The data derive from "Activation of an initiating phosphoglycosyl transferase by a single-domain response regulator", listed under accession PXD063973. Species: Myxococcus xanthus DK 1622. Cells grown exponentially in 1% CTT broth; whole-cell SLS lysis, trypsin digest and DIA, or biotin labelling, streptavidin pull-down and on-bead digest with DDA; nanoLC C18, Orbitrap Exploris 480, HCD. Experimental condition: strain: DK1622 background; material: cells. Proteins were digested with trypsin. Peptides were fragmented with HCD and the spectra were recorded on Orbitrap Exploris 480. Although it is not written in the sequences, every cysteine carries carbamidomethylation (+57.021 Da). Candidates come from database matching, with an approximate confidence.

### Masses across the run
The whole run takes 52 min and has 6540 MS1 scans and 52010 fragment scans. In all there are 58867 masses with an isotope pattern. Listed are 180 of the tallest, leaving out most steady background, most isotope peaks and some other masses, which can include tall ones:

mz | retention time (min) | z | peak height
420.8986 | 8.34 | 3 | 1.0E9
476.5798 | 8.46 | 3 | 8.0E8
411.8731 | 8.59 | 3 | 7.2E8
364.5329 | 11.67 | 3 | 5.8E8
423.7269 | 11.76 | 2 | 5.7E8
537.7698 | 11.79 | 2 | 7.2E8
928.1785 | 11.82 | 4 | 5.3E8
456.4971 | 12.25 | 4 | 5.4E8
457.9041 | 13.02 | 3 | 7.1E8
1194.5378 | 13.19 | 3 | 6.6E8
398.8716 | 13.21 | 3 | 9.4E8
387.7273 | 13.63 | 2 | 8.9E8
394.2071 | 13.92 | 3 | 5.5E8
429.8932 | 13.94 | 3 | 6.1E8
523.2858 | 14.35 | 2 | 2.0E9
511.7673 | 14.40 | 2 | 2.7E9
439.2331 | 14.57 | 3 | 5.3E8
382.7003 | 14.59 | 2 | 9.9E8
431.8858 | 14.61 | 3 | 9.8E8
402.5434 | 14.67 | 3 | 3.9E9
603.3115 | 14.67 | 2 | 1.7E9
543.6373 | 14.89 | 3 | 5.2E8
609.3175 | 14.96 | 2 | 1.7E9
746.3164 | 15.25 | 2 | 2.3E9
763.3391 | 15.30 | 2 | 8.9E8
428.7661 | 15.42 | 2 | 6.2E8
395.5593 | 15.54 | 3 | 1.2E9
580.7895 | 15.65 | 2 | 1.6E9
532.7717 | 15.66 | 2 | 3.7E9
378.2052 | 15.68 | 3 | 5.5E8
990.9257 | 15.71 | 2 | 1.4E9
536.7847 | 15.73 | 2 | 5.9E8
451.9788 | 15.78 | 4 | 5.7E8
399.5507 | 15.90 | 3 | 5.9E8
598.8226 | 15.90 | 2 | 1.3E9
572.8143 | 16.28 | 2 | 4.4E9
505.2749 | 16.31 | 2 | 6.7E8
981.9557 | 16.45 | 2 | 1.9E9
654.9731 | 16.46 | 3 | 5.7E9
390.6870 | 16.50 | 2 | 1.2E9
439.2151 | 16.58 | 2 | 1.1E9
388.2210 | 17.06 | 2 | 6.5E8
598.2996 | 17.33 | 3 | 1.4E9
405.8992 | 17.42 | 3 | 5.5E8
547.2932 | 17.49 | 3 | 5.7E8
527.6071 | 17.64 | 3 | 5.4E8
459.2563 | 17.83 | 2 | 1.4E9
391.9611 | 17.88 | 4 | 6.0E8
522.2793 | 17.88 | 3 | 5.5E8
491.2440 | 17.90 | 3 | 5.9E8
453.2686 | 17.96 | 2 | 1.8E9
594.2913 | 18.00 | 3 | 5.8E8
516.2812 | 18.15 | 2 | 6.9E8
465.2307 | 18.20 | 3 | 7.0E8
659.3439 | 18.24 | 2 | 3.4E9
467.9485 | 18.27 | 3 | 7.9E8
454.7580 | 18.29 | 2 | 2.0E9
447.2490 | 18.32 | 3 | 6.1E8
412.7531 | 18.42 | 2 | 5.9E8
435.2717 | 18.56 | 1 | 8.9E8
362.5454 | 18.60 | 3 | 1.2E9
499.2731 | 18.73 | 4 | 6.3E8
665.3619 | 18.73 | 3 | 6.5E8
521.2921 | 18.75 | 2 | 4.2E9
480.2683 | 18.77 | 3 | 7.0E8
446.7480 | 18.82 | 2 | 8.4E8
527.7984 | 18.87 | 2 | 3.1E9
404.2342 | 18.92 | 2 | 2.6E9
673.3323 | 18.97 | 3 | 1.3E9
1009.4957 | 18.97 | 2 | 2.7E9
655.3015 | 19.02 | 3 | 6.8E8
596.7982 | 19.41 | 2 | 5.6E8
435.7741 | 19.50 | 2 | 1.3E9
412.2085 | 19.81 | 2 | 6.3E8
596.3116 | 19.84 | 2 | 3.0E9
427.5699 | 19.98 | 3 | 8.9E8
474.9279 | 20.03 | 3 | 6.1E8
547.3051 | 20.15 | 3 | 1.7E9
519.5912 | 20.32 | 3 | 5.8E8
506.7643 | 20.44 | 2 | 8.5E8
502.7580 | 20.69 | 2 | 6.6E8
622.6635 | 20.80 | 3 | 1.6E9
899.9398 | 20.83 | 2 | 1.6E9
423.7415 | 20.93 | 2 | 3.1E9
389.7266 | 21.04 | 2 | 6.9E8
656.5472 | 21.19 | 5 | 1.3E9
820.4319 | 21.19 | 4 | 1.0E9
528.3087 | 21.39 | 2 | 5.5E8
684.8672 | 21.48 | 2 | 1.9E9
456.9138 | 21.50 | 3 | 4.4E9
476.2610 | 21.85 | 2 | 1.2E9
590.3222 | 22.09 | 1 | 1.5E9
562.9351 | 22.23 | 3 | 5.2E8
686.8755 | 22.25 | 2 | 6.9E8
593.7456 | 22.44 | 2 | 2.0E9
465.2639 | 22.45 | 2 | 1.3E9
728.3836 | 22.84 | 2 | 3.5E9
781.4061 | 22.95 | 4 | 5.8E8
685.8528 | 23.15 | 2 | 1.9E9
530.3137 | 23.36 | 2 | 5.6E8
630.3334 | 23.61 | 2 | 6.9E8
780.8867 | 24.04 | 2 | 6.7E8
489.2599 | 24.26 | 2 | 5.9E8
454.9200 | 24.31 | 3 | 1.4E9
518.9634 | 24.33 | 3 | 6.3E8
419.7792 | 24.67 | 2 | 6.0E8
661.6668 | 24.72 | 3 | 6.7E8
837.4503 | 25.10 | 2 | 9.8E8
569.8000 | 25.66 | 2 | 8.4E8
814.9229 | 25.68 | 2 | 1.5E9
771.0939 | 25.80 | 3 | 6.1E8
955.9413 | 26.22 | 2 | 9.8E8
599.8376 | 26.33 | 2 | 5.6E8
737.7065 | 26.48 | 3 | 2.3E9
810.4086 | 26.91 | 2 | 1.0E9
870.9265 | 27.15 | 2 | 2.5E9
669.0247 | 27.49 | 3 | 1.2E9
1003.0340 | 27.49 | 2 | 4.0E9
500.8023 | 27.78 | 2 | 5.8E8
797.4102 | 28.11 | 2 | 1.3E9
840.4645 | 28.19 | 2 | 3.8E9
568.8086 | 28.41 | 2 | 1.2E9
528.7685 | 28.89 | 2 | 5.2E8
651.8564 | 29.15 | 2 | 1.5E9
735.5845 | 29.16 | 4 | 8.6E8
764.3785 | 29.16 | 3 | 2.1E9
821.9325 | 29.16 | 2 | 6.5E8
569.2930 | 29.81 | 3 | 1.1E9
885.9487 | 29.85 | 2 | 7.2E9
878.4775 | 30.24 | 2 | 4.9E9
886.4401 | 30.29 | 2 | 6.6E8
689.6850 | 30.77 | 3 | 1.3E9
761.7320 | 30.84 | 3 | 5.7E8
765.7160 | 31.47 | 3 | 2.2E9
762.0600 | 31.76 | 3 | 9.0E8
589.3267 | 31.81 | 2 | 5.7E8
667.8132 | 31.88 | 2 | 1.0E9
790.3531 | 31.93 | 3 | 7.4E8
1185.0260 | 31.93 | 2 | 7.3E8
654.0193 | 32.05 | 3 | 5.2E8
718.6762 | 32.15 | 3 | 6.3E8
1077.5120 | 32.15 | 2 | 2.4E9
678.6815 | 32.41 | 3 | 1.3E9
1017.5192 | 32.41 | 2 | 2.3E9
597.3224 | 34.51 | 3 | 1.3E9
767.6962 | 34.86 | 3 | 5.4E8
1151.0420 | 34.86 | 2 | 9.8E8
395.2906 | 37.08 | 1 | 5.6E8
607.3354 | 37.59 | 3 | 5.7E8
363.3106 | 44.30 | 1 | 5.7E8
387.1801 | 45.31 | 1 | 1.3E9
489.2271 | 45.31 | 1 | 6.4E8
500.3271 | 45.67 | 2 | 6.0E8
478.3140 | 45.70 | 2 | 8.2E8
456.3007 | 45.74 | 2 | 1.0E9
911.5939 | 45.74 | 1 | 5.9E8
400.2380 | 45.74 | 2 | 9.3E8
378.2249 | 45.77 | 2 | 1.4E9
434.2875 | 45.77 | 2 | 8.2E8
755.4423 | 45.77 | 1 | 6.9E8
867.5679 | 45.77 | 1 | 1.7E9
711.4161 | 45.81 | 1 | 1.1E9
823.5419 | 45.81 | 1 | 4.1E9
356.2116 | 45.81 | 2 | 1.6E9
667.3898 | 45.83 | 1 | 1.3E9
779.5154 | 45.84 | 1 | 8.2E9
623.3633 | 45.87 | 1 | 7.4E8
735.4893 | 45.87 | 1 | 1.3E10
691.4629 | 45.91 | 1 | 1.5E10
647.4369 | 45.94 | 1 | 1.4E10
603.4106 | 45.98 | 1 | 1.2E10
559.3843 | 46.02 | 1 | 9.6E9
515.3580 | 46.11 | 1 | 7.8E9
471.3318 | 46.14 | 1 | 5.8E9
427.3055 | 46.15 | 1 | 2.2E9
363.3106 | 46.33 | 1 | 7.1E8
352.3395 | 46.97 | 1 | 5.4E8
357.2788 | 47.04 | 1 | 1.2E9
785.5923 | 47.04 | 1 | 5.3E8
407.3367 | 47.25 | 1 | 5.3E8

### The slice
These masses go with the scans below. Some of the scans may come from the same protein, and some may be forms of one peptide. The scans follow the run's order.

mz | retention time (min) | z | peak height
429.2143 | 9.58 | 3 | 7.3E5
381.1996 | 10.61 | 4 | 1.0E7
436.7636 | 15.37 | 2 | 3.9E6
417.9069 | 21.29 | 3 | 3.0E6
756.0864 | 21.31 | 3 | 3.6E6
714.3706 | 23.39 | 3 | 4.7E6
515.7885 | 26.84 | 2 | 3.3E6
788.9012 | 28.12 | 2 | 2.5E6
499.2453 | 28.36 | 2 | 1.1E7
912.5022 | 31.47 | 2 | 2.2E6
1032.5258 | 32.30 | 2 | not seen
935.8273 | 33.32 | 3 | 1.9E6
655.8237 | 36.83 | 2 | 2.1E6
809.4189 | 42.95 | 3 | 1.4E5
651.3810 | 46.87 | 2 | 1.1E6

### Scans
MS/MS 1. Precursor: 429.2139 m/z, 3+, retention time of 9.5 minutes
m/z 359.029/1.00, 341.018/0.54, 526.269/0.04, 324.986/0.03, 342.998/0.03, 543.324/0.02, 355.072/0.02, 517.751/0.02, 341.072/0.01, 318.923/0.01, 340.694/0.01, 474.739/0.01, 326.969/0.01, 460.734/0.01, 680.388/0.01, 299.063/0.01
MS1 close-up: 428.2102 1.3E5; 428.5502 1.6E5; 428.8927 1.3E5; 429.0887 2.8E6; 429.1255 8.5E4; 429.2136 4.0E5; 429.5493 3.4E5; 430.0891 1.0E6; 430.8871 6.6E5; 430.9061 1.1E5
Identified fragments:
ion	m/z
y_5	543.32
y_6	680.39
y_6++	340.69
y_9++	526.27
y_8-NH3++	460.73
y_9-NH3++	517.75
Best match: AYNQEHGITPR 90%
Source protein: UvrABC system protein B (uvrB, Q1D922)

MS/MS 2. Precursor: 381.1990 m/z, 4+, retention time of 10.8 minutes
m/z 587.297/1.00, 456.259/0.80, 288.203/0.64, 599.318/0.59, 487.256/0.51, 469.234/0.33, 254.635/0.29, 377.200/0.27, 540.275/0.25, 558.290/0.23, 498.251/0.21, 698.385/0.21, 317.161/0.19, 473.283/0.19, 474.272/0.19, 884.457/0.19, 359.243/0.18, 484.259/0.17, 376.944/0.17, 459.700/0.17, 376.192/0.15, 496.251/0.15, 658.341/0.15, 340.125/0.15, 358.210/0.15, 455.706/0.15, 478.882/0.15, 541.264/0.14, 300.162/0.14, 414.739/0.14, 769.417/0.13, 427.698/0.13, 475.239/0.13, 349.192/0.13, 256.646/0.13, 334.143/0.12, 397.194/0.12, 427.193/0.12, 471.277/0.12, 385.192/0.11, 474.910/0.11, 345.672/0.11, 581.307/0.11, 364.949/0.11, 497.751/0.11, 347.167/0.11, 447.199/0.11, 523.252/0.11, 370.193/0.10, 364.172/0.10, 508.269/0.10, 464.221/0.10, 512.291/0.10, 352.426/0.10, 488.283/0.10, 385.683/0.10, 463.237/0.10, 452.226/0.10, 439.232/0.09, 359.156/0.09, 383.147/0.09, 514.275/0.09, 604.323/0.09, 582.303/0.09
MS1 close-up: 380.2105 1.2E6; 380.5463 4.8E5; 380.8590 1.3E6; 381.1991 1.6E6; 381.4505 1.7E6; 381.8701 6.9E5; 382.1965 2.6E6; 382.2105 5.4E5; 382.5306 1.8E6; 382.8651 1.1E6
Identified fragments: nothing assigned
Best match: unidentified

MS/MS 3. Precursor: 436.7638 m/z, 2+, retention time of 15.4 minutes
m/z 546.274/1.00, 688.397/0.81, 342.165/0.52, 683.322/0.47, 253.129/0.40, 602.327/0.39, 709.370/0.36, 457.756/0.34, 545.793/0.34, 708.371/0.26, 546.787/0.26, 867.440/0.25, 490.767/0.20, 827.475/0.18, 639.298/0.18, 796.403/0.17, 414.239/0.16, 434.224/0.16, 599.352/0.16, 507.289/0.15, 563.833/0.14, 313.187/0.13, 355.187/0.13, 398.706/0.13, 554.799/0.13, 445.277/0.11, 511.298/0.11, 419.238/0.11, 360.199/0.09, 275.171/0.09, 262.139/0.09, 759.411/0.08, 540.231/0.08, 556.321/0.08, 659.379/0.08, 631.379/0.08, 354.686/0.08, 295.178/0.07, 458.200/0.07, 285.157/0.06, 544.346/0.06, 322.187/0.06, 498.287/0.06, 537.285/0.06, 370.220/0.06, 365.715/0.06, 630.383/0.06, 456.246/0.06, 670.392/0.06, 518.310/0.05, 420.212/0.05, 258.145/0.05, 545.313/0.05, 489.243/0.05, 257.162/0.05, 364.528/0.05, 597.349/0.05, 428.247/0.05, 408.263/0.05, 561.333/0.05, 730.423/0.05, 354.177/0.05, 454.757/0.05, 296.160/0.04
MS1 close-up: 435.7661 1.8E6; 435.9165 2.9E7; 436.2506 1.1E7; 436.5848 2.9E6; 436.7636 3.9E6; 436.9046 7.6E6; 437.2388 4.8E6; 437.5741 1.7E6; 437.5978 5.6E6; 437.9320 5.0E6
Identified fragments:
ion	m/z
y_2	275.17
y_4	445.28
y_5	544.35
y_6	631.38
y_7	688.40
b_5	428.25
y_2-H2O	257.16
y_2-NH3	258.15
y_7-H2O	670.39
Best match: ALGSVGIQK 90%
Source protein: 3-hydroxy-3-methylglutaryl coenzyme A reductase (MXAN_5020, Q1D2E8)
Probably mixed in: TVQLALHGEQGR (3+, m/z 436.91): y_3 360.20, y_4 489.24, y_6 683.32, y_7 796.40, y_8 867.44

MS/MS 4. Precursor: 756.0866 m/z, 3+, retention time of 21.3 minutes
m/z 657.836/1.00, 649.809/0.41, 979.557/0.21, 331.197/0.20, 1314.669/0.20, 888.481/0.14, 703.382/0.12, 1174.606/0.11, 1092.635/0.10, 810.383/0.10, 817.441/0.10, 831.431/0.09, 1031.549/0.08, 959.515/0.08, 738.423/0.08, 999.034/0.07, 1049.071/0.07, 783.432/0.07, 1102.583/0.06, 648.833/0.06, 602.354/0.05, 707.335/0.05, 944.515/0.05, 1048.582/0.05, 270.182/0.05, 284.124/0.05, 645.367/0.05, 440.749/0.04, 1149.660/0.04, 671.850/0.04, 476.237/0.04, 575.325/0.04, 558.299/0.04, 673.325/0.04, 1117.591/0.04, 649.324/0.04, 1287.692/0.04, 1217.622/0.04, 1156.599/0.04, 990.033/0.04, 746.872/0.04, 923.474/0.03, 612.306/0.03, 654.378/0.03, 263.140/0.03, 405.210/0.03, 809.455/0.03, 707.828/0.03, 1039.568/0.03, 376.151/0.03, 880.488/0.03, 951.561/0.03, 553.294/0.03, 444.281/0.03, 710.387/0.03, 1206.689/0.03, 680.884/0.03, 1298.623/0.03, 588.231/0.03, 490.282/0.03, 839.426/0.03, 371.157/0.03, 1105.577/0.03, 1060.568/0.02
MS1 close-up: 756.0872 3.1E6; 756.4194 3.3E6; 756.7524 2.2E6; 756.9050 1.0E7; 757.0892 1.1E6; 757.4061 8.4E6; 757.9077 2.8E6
Identified fragments:
ion	m/z
y_3	331.20
y_4	444.28
y_6	602.35
y_8	817.44
y_9	888.48
y_10	959.52
y_11	1060.57
y_12	1117.59
y_13	1174.61
y_14	1287.69
y_20++	999.03
y_21++	1048.58
b_3	270.18
b_7	783.43
b_8	880.49
b_8++	440.75
b_9	979.56
b_9++	490.28
b_10	1092.64
b_11	1149.66
b_11++	575.33
b_12	1206.69
b_13++	654.38
y_13-H2O	1156.60
y_20-H2O++	990.03
y_21-H2O++	1039.57
b_13-H2O++	645.37
b_14-H2O++	680.88
a_9	951.56
Best match: VAVVEREPVLGGTAANTGTLPSK 99%
Source protein: Soluble pyridine nucleotide transhydrogenase (sthA, Q1D9P2)
Probably mixed in: VVPDASLQQVATER (2+, m/z 756.90): y_3 405.21, y_7 831.43, y_8 944.52, y_9 1031.55, y_10 1102.58, y_12 1314.67

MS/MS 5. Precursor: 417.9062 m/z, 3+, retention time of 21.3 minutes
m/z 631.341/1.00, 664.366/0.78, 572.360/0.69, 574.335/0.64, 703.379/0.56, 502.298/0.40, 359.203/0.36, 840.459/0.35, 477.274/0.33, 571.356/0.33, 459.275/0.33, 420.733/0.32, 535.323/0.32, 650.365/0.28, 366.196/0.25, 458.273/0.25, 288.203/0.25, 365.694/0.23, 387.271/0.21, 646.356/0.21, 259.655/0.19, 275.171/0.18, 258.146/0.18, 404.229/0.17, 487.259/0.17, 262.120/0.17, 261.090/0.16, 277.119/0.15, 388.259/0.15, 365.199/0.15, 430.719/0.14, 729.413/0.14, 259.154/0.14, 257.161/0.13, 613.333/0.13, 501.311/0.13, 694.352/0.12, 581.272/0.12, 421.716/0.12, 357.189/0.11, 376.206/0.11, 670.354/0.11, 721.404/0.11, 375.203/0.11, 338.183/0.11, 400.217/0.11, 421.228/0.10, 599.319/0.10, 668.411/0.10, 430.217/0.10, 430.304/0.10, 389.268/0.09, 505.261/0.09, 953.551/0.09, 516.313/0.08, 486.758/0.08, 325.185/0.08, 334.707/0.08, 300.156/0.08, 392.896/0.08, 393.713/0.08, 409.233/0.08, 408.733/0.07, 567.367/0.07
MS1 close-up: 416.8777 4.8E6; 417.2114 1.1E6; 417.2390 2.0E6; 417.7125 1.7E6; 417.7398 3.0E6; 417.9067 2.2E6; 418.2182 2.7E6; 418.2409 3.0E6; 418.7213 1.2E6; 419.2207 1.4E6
Identified fragments:
ion	m/z
y_4	430.30
y_5	567.37
y_6	668.41
y_6++	334.71
y_8	840.46
y_8++	420.73
y_9	953.55
y_9++	477.27
Best match: GQILGDTHGLLK 90%
Source protein: Soluble pyridine nucleotide transhydrogenase (sthA, Q1D9P2)
Probably mixed in: NFLVPSR (2+, m/z 416.74): b_2 262.12, y_3 359.20, b_3 375.20, y_4 458.27, y_5 571.36

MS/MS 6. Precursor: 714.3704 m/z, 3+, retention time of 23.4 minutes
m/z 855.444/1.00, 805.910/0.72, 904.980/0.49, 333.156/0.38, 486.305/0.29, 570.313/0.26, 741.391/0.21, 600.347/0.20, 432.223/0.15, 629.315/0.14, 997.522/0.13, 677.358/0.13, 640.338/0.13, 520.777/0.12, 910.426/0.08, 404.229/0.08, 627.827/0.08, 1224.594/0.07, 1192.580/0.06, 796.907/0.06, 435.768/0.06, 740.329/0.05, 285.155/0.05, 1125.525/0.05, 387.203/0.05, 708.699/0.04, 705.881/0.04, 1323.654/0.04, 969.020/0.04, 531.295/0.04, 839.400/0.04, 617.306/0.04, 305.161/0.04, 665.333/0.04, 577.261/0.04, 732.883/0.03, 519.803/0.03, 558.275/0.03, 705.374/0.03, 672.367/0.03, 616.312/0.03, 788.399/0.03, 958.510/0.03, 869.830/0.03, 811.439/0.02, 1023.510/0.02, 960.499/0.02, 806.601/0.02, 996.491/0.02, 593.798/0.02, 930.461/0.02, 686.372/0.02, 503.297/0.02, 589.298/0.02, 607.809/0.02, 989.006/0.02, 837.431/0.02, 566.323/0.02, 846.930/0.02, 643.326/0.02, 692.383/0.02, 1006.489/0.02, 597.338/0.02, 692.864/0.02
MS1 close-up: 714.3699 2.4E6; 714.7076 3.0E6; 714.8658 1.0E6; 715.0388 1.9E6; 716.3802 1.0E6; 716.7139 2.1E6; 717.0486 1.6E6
Identified fragments:
ion	m/z
y_4	486.31
y_6	672.37
y_9++	520.78
y_10++	570.31
y_11++	627.83
y_12++	677.36
y_13++	741.39
y_14++	805.91
y_15++	855.44
y_16++	904.98
y_17++	969.02
y_18++	997.52
b_3	333.16
b_4	432.22
b_5	531.30
b_7	788.40
y_9-NH3	1023.51
y_13-NH3++	732.88
y_14-H2O++	796.91
y_15-NH3++	846.93
y_17-NH3++	960.50
y_18-NH3++	989.01
a_3	305.16
a_4	404.23
a_5	503.30
parent-NH3+++	708.70
int(GQV)	285.16
Best match: FGQVVEQVDVPRDADTPIR 99%
Source protein: Soluble pyridine nucleotide transhydrogenase (sthA, Q1D9P2)

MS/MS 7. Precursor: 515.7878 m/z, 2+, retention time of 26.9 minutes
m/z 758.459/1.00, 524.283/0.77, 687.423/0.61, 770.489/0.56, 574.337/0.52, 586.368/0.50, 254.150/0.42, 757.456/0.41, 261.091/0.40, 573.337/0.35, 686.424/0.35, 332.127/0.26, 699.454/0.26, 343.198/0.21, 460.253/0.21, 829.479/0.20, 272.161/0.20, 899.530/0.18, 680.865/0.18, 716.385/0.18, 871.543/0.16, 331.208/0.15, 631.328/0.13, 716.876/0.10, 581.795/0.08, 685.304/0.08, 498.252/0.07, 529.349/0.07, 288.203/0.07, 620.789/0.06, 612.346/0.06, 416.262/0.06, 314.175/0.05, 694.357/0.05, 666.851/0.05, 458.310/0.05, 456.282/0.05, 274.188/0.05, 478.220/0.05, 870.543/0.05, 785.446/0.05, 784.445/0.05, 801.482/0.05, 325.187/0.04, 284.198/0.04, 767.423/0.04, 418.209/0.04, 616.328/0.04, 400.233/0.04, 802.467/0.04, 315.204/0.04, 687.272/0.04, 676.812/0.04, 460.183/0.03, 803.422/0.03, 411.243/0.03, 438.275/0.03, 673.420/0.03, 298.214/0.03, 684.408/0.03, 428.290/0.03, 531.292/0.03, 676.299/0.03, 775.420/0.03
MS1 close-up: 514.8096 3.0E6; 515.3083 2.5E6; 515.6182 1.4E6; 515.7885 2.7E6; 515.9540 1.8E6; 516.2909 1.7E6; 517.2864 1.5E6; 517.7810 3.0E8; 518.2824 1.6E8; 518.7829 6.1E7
Identified fragments:
ion	m/z
y_2	288.20
y_3	416.26
y_4	529.35
y_5	586.37
y_6	699.45
y_7	770.49
y_8	899.53
b_2	261.09
b_3	332.13
int(LGI)	284.20
Best match: MEALGIQLR 99%
Source protein: Soluble pyridine nucleotide transhydrogenase (sthA, Q1D9P2)
Probably mixed in: ASIAILEGVR (2+, m/z 514.81): b_3 272.16, y_2 274.19, y_3 331.21, b_4 343.20, b_5 456.28, y_4 460.25, y_5 573.34, y_6 686.42, y_7 757.46, y_8 870.54

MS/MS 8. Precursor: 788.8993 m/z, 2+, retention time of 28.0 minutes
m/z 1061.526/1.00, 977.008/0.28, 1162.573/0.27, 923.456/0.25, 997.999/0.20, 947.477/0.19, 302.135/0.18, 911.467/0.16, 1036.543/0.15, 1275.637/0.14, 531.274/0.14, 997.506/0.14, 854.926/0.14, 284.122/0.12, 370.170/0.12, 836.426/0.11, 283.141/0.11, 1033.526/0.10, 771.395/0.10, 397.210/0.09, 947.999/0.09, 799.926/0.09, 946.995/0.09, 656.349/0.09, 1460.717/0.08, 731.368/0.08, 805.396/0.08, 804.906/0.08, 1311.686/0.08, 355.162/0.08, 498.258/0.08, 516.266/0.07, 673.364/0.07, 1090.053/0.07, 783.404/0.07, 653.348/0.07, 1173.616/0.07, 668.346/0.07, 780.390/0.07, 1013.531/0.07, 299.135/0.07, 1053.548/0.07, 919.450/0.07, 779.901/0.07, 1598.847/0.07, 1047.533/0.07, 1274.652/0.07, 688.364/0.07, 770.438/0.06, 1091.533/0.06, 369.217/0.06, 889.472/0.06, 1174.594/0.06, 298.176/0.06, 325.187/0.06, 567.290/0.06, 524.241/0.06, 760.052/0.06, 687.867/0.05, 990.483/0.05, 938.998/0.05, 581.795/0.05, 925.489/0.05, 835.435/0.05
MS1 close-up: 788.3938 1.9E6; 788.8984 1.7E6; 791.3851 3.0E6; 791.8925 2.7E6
Identified fragments:
ion	m/z
y_7	835.44
y_9	1061.53
y_9++	531.27
y_10	1162.57
y_10++	581.80
y_11	1275.64
b_3	302.14
b_5	516.27
y_6-H2O	688.36
b_3-H2O	284.12
b_4-H2O	397.21
b_5-H2O	498.26
parent-H2O++	779.90
parent-NH3++	780.39
Best match: AETLTPEEFAAIER 90%
Source protein: Ribosomal RNA small subunit methyltransferase A (rsmA, Q1DAP2)

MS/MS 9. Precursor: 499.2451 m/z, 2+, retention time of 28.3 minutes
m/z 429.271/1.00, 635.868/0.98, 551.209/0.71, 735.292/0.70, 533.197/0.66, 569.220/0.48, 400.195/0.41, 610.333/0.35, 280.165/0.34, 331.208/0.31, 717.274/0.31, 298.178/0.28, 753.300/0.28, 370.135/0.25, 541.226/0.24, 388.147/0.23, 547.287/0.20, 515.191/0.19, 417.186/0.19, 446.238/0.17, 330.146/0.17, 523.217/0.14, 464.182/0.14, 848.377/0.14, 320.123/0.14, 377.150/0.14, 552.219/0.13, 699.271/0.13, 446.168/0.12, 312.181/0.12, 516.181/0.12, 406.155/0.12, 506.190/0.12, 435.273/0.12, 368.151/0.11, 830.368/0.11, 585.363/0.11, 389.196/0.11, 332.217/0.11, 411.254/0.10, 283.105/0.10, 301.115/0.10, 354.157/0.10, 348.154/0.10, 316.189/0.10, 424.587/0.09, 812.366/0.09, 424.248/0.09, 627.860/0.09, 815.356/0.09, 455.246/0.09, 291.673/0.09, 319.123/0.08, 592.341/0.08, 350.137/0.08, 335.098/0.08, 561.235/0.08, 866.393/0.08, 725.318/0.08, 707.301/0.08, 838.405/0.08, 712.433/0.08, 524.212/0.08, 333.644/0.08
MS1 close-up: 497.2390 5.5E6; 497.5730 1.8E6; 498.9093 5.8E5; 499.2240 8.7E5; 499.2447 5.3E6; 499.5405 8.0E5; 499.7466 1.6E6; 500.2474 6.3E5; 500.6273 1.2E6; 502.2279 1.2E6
Identified fragments: nothing assigned
Best match: no reliable match

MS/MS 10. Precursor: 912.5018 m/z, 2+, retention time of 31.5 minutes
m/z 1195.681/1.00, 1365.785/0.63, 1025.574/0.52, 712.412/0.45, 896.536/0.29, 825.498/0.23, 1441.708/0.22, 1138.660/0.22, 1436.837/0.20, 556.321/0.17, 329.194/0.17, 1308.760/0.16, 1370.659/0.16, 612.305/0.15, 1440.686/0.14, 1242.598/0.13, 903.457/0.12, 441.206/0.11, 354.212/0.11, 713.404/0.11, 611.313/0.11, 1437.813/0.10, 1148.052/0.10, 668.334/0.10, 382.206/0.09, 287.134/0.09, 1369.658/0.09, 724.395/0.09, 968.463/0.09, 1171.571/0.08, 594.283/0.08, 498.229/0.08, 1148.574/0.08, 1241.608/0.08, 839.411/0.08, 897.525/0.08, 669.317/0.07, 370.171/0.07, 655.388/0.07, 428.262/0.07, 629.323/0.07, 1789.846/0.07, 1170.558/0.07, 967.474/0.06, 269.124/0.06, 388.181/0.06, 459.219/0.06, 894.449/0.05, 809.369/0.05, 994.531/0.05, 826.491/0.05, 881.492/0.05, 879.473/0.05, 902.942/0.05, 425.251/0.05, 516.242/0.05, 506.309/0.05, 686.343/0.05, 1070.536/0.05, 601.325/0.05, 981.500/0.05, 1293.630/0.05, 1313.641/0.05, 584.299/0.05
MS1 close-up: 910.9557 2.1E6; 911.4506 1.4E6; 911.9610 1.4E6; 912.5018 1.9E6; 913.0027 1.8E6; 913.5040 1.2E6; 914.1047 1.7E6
Identified fragments:
ion	m/z
y_3	329.19
y_4	428.26
y_5	556.32
y_6	655.39
y_7	712.41
y_8	825.50
y_9	896.54
y_10	1025.57
y_11	1138.66
y_12	1195.68
y_13	1308.76
y_14	1365.79
y_15	1436.84
b_3	287.13
b_4	388.18
b_5	459.22
b_6	516.24
b_7	629.32
b_8	686.34
b_3-H2O	269.12
b_4-H2O	370.17
b_5-H2O	441.21
b_6-H2O	498.23
b_7-H2O	611.31
b_7-NH3	612.31
b_8-H2O	668.33
b_8-NH3	669.32
b_11-H2O	981.50
int(QVGP)	382.21
Best match: TANTAGLGLEALGVQVGPR 99%
Source protein: Soluble pyridine nucleotide transhydrogenase (sthA, Q1D9P2)

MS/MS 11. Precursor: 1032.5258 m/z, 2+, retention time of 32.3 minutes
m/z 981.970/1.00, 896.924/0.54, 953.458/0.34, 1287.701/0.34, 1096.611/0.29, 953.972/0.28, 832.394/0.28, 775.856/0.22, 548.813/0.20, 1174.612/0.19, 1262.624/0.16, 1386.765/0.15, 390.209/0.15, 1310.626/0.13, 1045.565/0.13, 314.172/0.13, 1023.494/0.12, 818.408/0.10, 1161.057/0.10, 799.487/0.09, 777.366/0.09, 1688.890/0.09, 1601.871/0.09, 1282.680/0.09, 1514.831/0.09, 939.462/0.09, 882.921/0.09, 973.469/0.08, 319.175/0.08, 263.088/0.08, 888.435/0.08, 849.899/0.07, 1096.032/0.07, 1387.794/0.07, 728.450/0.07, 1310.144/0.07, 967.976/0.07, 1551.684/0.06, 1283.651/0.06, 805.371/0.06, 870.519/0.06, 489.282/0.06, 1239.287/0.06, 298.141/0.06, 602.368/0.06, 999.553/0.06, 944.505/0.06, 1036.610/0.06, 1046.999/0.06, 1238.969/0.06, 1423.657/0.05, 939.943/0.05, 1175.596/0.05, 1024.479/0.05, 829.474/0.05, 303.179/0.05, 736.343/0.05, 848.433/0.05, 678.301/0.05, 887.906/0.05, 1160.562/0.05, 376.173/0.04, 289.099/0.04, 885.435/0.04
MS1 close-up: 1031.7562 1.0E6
Identified fragments:
ion	m/z
y_3	319.18
y_4	390.21
y_5	489.28
y_6	602.37
y_8	829.47
y_9	944.51
y_10	1045.57
y_11	1174.61
y_12	1287.70
y_13	1386.77
y_15	1514.83
y_16	1601.87
y_17	1688.89
b_2	263.09
b_3	376.17
b_7	678.30
b_8	777.37
Best match: MMLSSGAVLETDQVLVASGR 99%
Source protein: Soluble pyridine nucleotide transhydrogenase (sthA, Q1D9P2)

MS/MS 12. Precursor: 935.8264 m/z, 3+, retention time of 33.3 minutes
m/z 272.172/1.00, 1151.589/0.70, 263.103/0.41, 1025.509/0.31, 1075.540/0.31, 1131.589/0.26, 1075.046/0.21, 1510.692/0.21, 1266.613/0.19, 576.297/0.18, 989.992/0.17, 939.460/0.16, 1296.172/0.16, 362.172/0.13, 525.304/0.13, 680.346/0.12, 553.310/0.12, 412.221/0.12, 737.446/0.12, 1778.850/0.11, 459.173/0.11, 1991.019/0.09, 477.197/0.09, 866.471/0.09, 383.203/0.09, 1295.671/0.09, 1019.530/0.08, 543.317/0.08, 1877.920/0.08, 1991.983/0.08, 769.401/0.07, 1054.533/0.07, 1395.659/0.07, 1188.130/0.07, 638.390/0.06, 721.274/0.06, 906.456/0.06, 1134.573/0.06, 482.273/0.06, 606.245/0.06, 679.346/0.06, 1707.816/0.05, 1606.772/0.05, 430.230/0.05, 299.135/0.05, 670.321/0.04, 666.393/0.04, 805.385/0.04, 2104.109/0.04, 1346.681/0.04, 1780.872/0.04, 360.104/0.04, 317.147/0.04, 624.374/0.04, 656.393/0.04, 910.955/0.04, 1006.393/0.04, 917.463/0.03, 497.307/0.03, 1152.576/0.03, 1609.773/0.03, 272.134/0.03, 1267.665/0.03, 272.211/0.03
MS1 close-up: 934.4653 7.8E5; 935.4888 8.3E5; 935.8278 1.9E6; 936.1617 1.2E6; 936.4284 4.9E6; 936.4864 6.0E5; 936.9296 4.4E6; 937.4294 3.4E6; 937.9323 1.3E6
Identified fragments:
ion	m/z
y_2	272.17
y_15++	910.96
y_16	1877.92
y_16++	939.46
y_17++	989.99
y_18++	1025.51
y_19++	1075.05
y_20++	1131.59
y_21++	1188.13
y_24++	1295.67
b_5	430.23
b_6	543.32
b_7	656.39
b_5-H2O	412.22
b_6-H2O	525.30
b_7-H2O	638.39
b_8-H2O	737.45
int(TGGT)	317.15
y_19++ M+1	1075.54
y_24++ M+1	1296.17
Best match: LTGGTILVATGSSPYRPPLYPFEDPR selected as M+1 90%
Source protein: Soluble pyridine nucleotide transhydrogenase (sthA, Q1D9P2)

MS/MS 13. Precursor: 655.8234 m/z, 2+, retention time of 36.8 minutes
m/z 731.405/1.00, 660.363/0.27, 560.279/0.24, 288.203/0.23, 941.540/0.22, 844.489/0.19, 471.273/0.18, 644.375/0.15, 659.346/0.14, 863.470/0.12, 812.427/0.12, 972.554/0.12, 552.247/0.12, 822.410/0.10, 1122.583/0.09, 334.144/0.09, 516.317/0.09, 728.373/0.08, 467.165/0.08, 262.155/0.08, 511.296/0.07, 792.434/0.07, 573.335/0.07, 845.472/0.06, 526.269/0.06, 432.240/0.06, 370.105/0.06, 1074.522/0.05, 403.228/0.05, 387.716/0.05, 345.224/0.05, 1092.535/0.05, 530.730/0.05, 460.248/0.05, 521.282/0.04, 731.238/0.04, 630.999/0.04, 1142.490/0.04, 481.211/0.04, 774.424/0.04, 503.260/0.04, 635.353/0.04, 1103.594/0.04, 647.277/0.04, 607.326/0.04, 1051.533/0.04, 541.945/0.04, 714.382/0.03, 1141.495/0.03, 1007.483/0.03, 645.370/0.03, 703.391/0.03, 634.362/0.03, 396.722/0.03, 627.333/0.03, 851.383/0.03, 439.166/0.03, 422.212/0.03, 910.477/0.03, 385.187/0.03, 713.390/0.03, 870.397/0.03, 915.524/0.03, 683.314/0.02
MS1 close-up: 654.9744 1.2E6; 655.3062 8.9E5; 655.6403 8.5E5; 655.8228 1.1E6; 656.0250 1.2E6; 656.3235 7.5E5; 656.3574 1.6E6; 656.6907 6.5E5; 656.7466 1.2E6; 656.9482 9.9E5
Identified fragments: nothing assigned
Best match: no peptide assigned
A peptide near this m/z would explain some peaks: GHVQVLSAAMGALASIDAVR (3+, m/z 656.02): y_3 345.22, b_4 422.21, y_4 460.25, b_5 521.28, y_5 573.34, y_6 660.36, y_7 731.41, b_8 792.43, y_8 844.49, b_9 863.47, y_9 915.52, b_11 1051.53, y_11 1103.59

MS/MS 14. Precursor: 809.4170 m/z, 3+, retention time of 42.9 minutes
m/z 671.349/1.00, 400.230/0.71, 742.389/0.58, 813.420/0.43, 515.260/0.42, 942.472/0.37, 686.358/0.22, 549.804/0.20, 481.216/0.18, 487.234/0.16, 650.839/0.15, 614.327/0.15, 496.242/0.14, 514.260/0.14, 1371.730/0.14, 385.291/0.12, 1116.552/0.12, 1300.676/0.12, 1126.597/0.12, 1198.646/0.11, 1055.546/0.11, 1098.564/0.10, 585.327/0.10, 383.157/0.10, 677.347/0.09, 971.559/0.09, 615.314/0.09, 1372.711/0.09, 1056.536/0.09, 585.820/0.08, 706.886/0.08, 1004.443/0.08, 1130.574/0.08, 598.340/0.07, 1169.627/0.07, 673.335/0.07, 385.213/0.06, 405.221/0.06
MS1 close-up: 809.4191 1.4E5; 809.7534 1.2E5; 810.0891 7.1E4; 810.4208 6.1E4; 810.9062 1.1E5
Identified fragments:
ion	m/z
y_3	400.23
y_4	515.26
y_5	614.33
y_6	671.35
y_7	742.39
y_8	813.42
y_9	942.47
y_10	1055.55
y_11	1126.60
b_5	514.26
b_11	1116.55
b_13	1300.68
b_14	1371.73
b_4-H2O	383.16
b_5-H2O	496.24
int(AALE)	385.21
Best match: SDPTLGTTETLIAALEAAGVDPQR 90%
Source protein: Ribosomal RNA small subunit methyltransferase A (rsmA, Q1DAP2)

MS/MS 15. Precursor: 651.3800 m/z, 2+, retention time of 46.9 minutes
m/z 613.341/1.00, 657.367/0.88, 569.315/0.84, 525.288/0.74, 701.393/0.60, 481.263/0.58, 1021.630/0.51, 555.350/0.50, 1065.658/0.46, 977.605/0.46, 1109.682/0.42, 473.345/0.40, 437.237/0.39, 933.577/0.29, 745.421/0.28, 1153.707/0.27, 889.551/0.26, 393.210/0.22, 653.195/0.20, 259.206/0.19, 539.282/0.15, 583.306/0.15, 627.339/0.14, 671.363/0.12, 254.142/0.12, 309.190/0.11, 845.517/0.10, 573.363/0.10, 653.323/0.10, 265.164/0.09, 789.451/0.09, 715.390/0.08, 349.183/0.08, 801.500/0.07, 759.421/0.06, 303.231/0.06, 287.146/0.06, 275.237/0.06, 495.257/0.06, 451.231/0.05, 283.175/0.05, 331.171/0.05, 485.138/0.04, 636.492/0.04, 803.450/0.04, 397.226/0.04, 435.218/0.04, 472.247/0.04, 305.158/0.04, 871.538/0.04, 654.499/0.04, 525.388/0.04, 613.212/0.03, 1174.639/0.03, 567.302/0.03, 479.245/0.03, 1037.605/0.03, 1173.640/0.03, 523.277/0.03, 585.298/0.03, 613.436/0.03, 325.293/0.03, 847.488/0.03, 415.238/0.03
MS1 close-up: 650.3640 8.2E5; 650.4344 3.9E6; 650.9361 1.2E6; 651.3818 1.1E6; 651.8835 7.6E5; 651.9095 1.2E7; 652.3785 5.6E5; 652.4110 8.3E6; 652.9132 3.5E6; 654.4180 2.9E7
Identified fragments: nothing assigned
Best match: no reliable match

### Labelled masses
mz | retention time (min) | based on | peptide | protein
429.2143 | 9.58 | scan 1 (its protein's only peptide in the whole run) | AYNQEHGITPR | uvrB (rests on one peptide)
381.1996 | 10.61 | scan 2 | unknown | -
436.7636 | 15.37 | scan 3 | ALGSVGIQK | 3-hydroxy-3-methylglutaryl coenzyme A reductase (Q1D2E8)
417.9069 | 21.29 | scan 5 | GQILGDTHGLLK | sthA
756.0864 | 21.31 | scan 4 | VAVVEREPVLGGTAANTGTLPSK | sthA
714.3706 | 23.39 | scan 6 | FGQVVEQVDVPRDADTPIR | sthA
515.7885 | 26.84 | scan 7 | MEALGIQLR | sthA
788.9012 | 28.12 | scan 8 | AETLTPEEFAAIER | rsmA
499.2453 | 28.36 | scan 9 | unknown | -
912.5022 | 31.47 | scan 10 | TANTAGLGLEALGVQVGPR | sthA
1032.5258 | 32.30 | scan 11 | MMLSSGAVLETDQVLVASGR | sthA
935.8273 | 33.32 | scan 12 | LTGGTILVATGSSPYRPPLYPFEDPR selected as M+1 | sthA
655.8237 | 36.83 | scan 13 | unknown | -
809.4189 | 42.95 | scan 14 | SDPTLGTTETLIAALEAAGVDPQR | rsmA
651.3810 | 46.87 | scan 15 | unknown | -

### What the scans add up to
- Scans 4, 5, 6, 7, 10, 11 and 12: 7 peptides of Soluble pyridine nucleotide transhydrogenase (sthA, Q1D9P2). These scans cover residues 29-51, 135-160, 225-291 and 387-398 of its 467 residues.
- Scans 8 and 14: 2 peptides of Ribosomal RNA small subunit methyltransferase A (rsmA, Q1DAP2). These scans cover residues 231-254 and 256-269 of its 283 residues.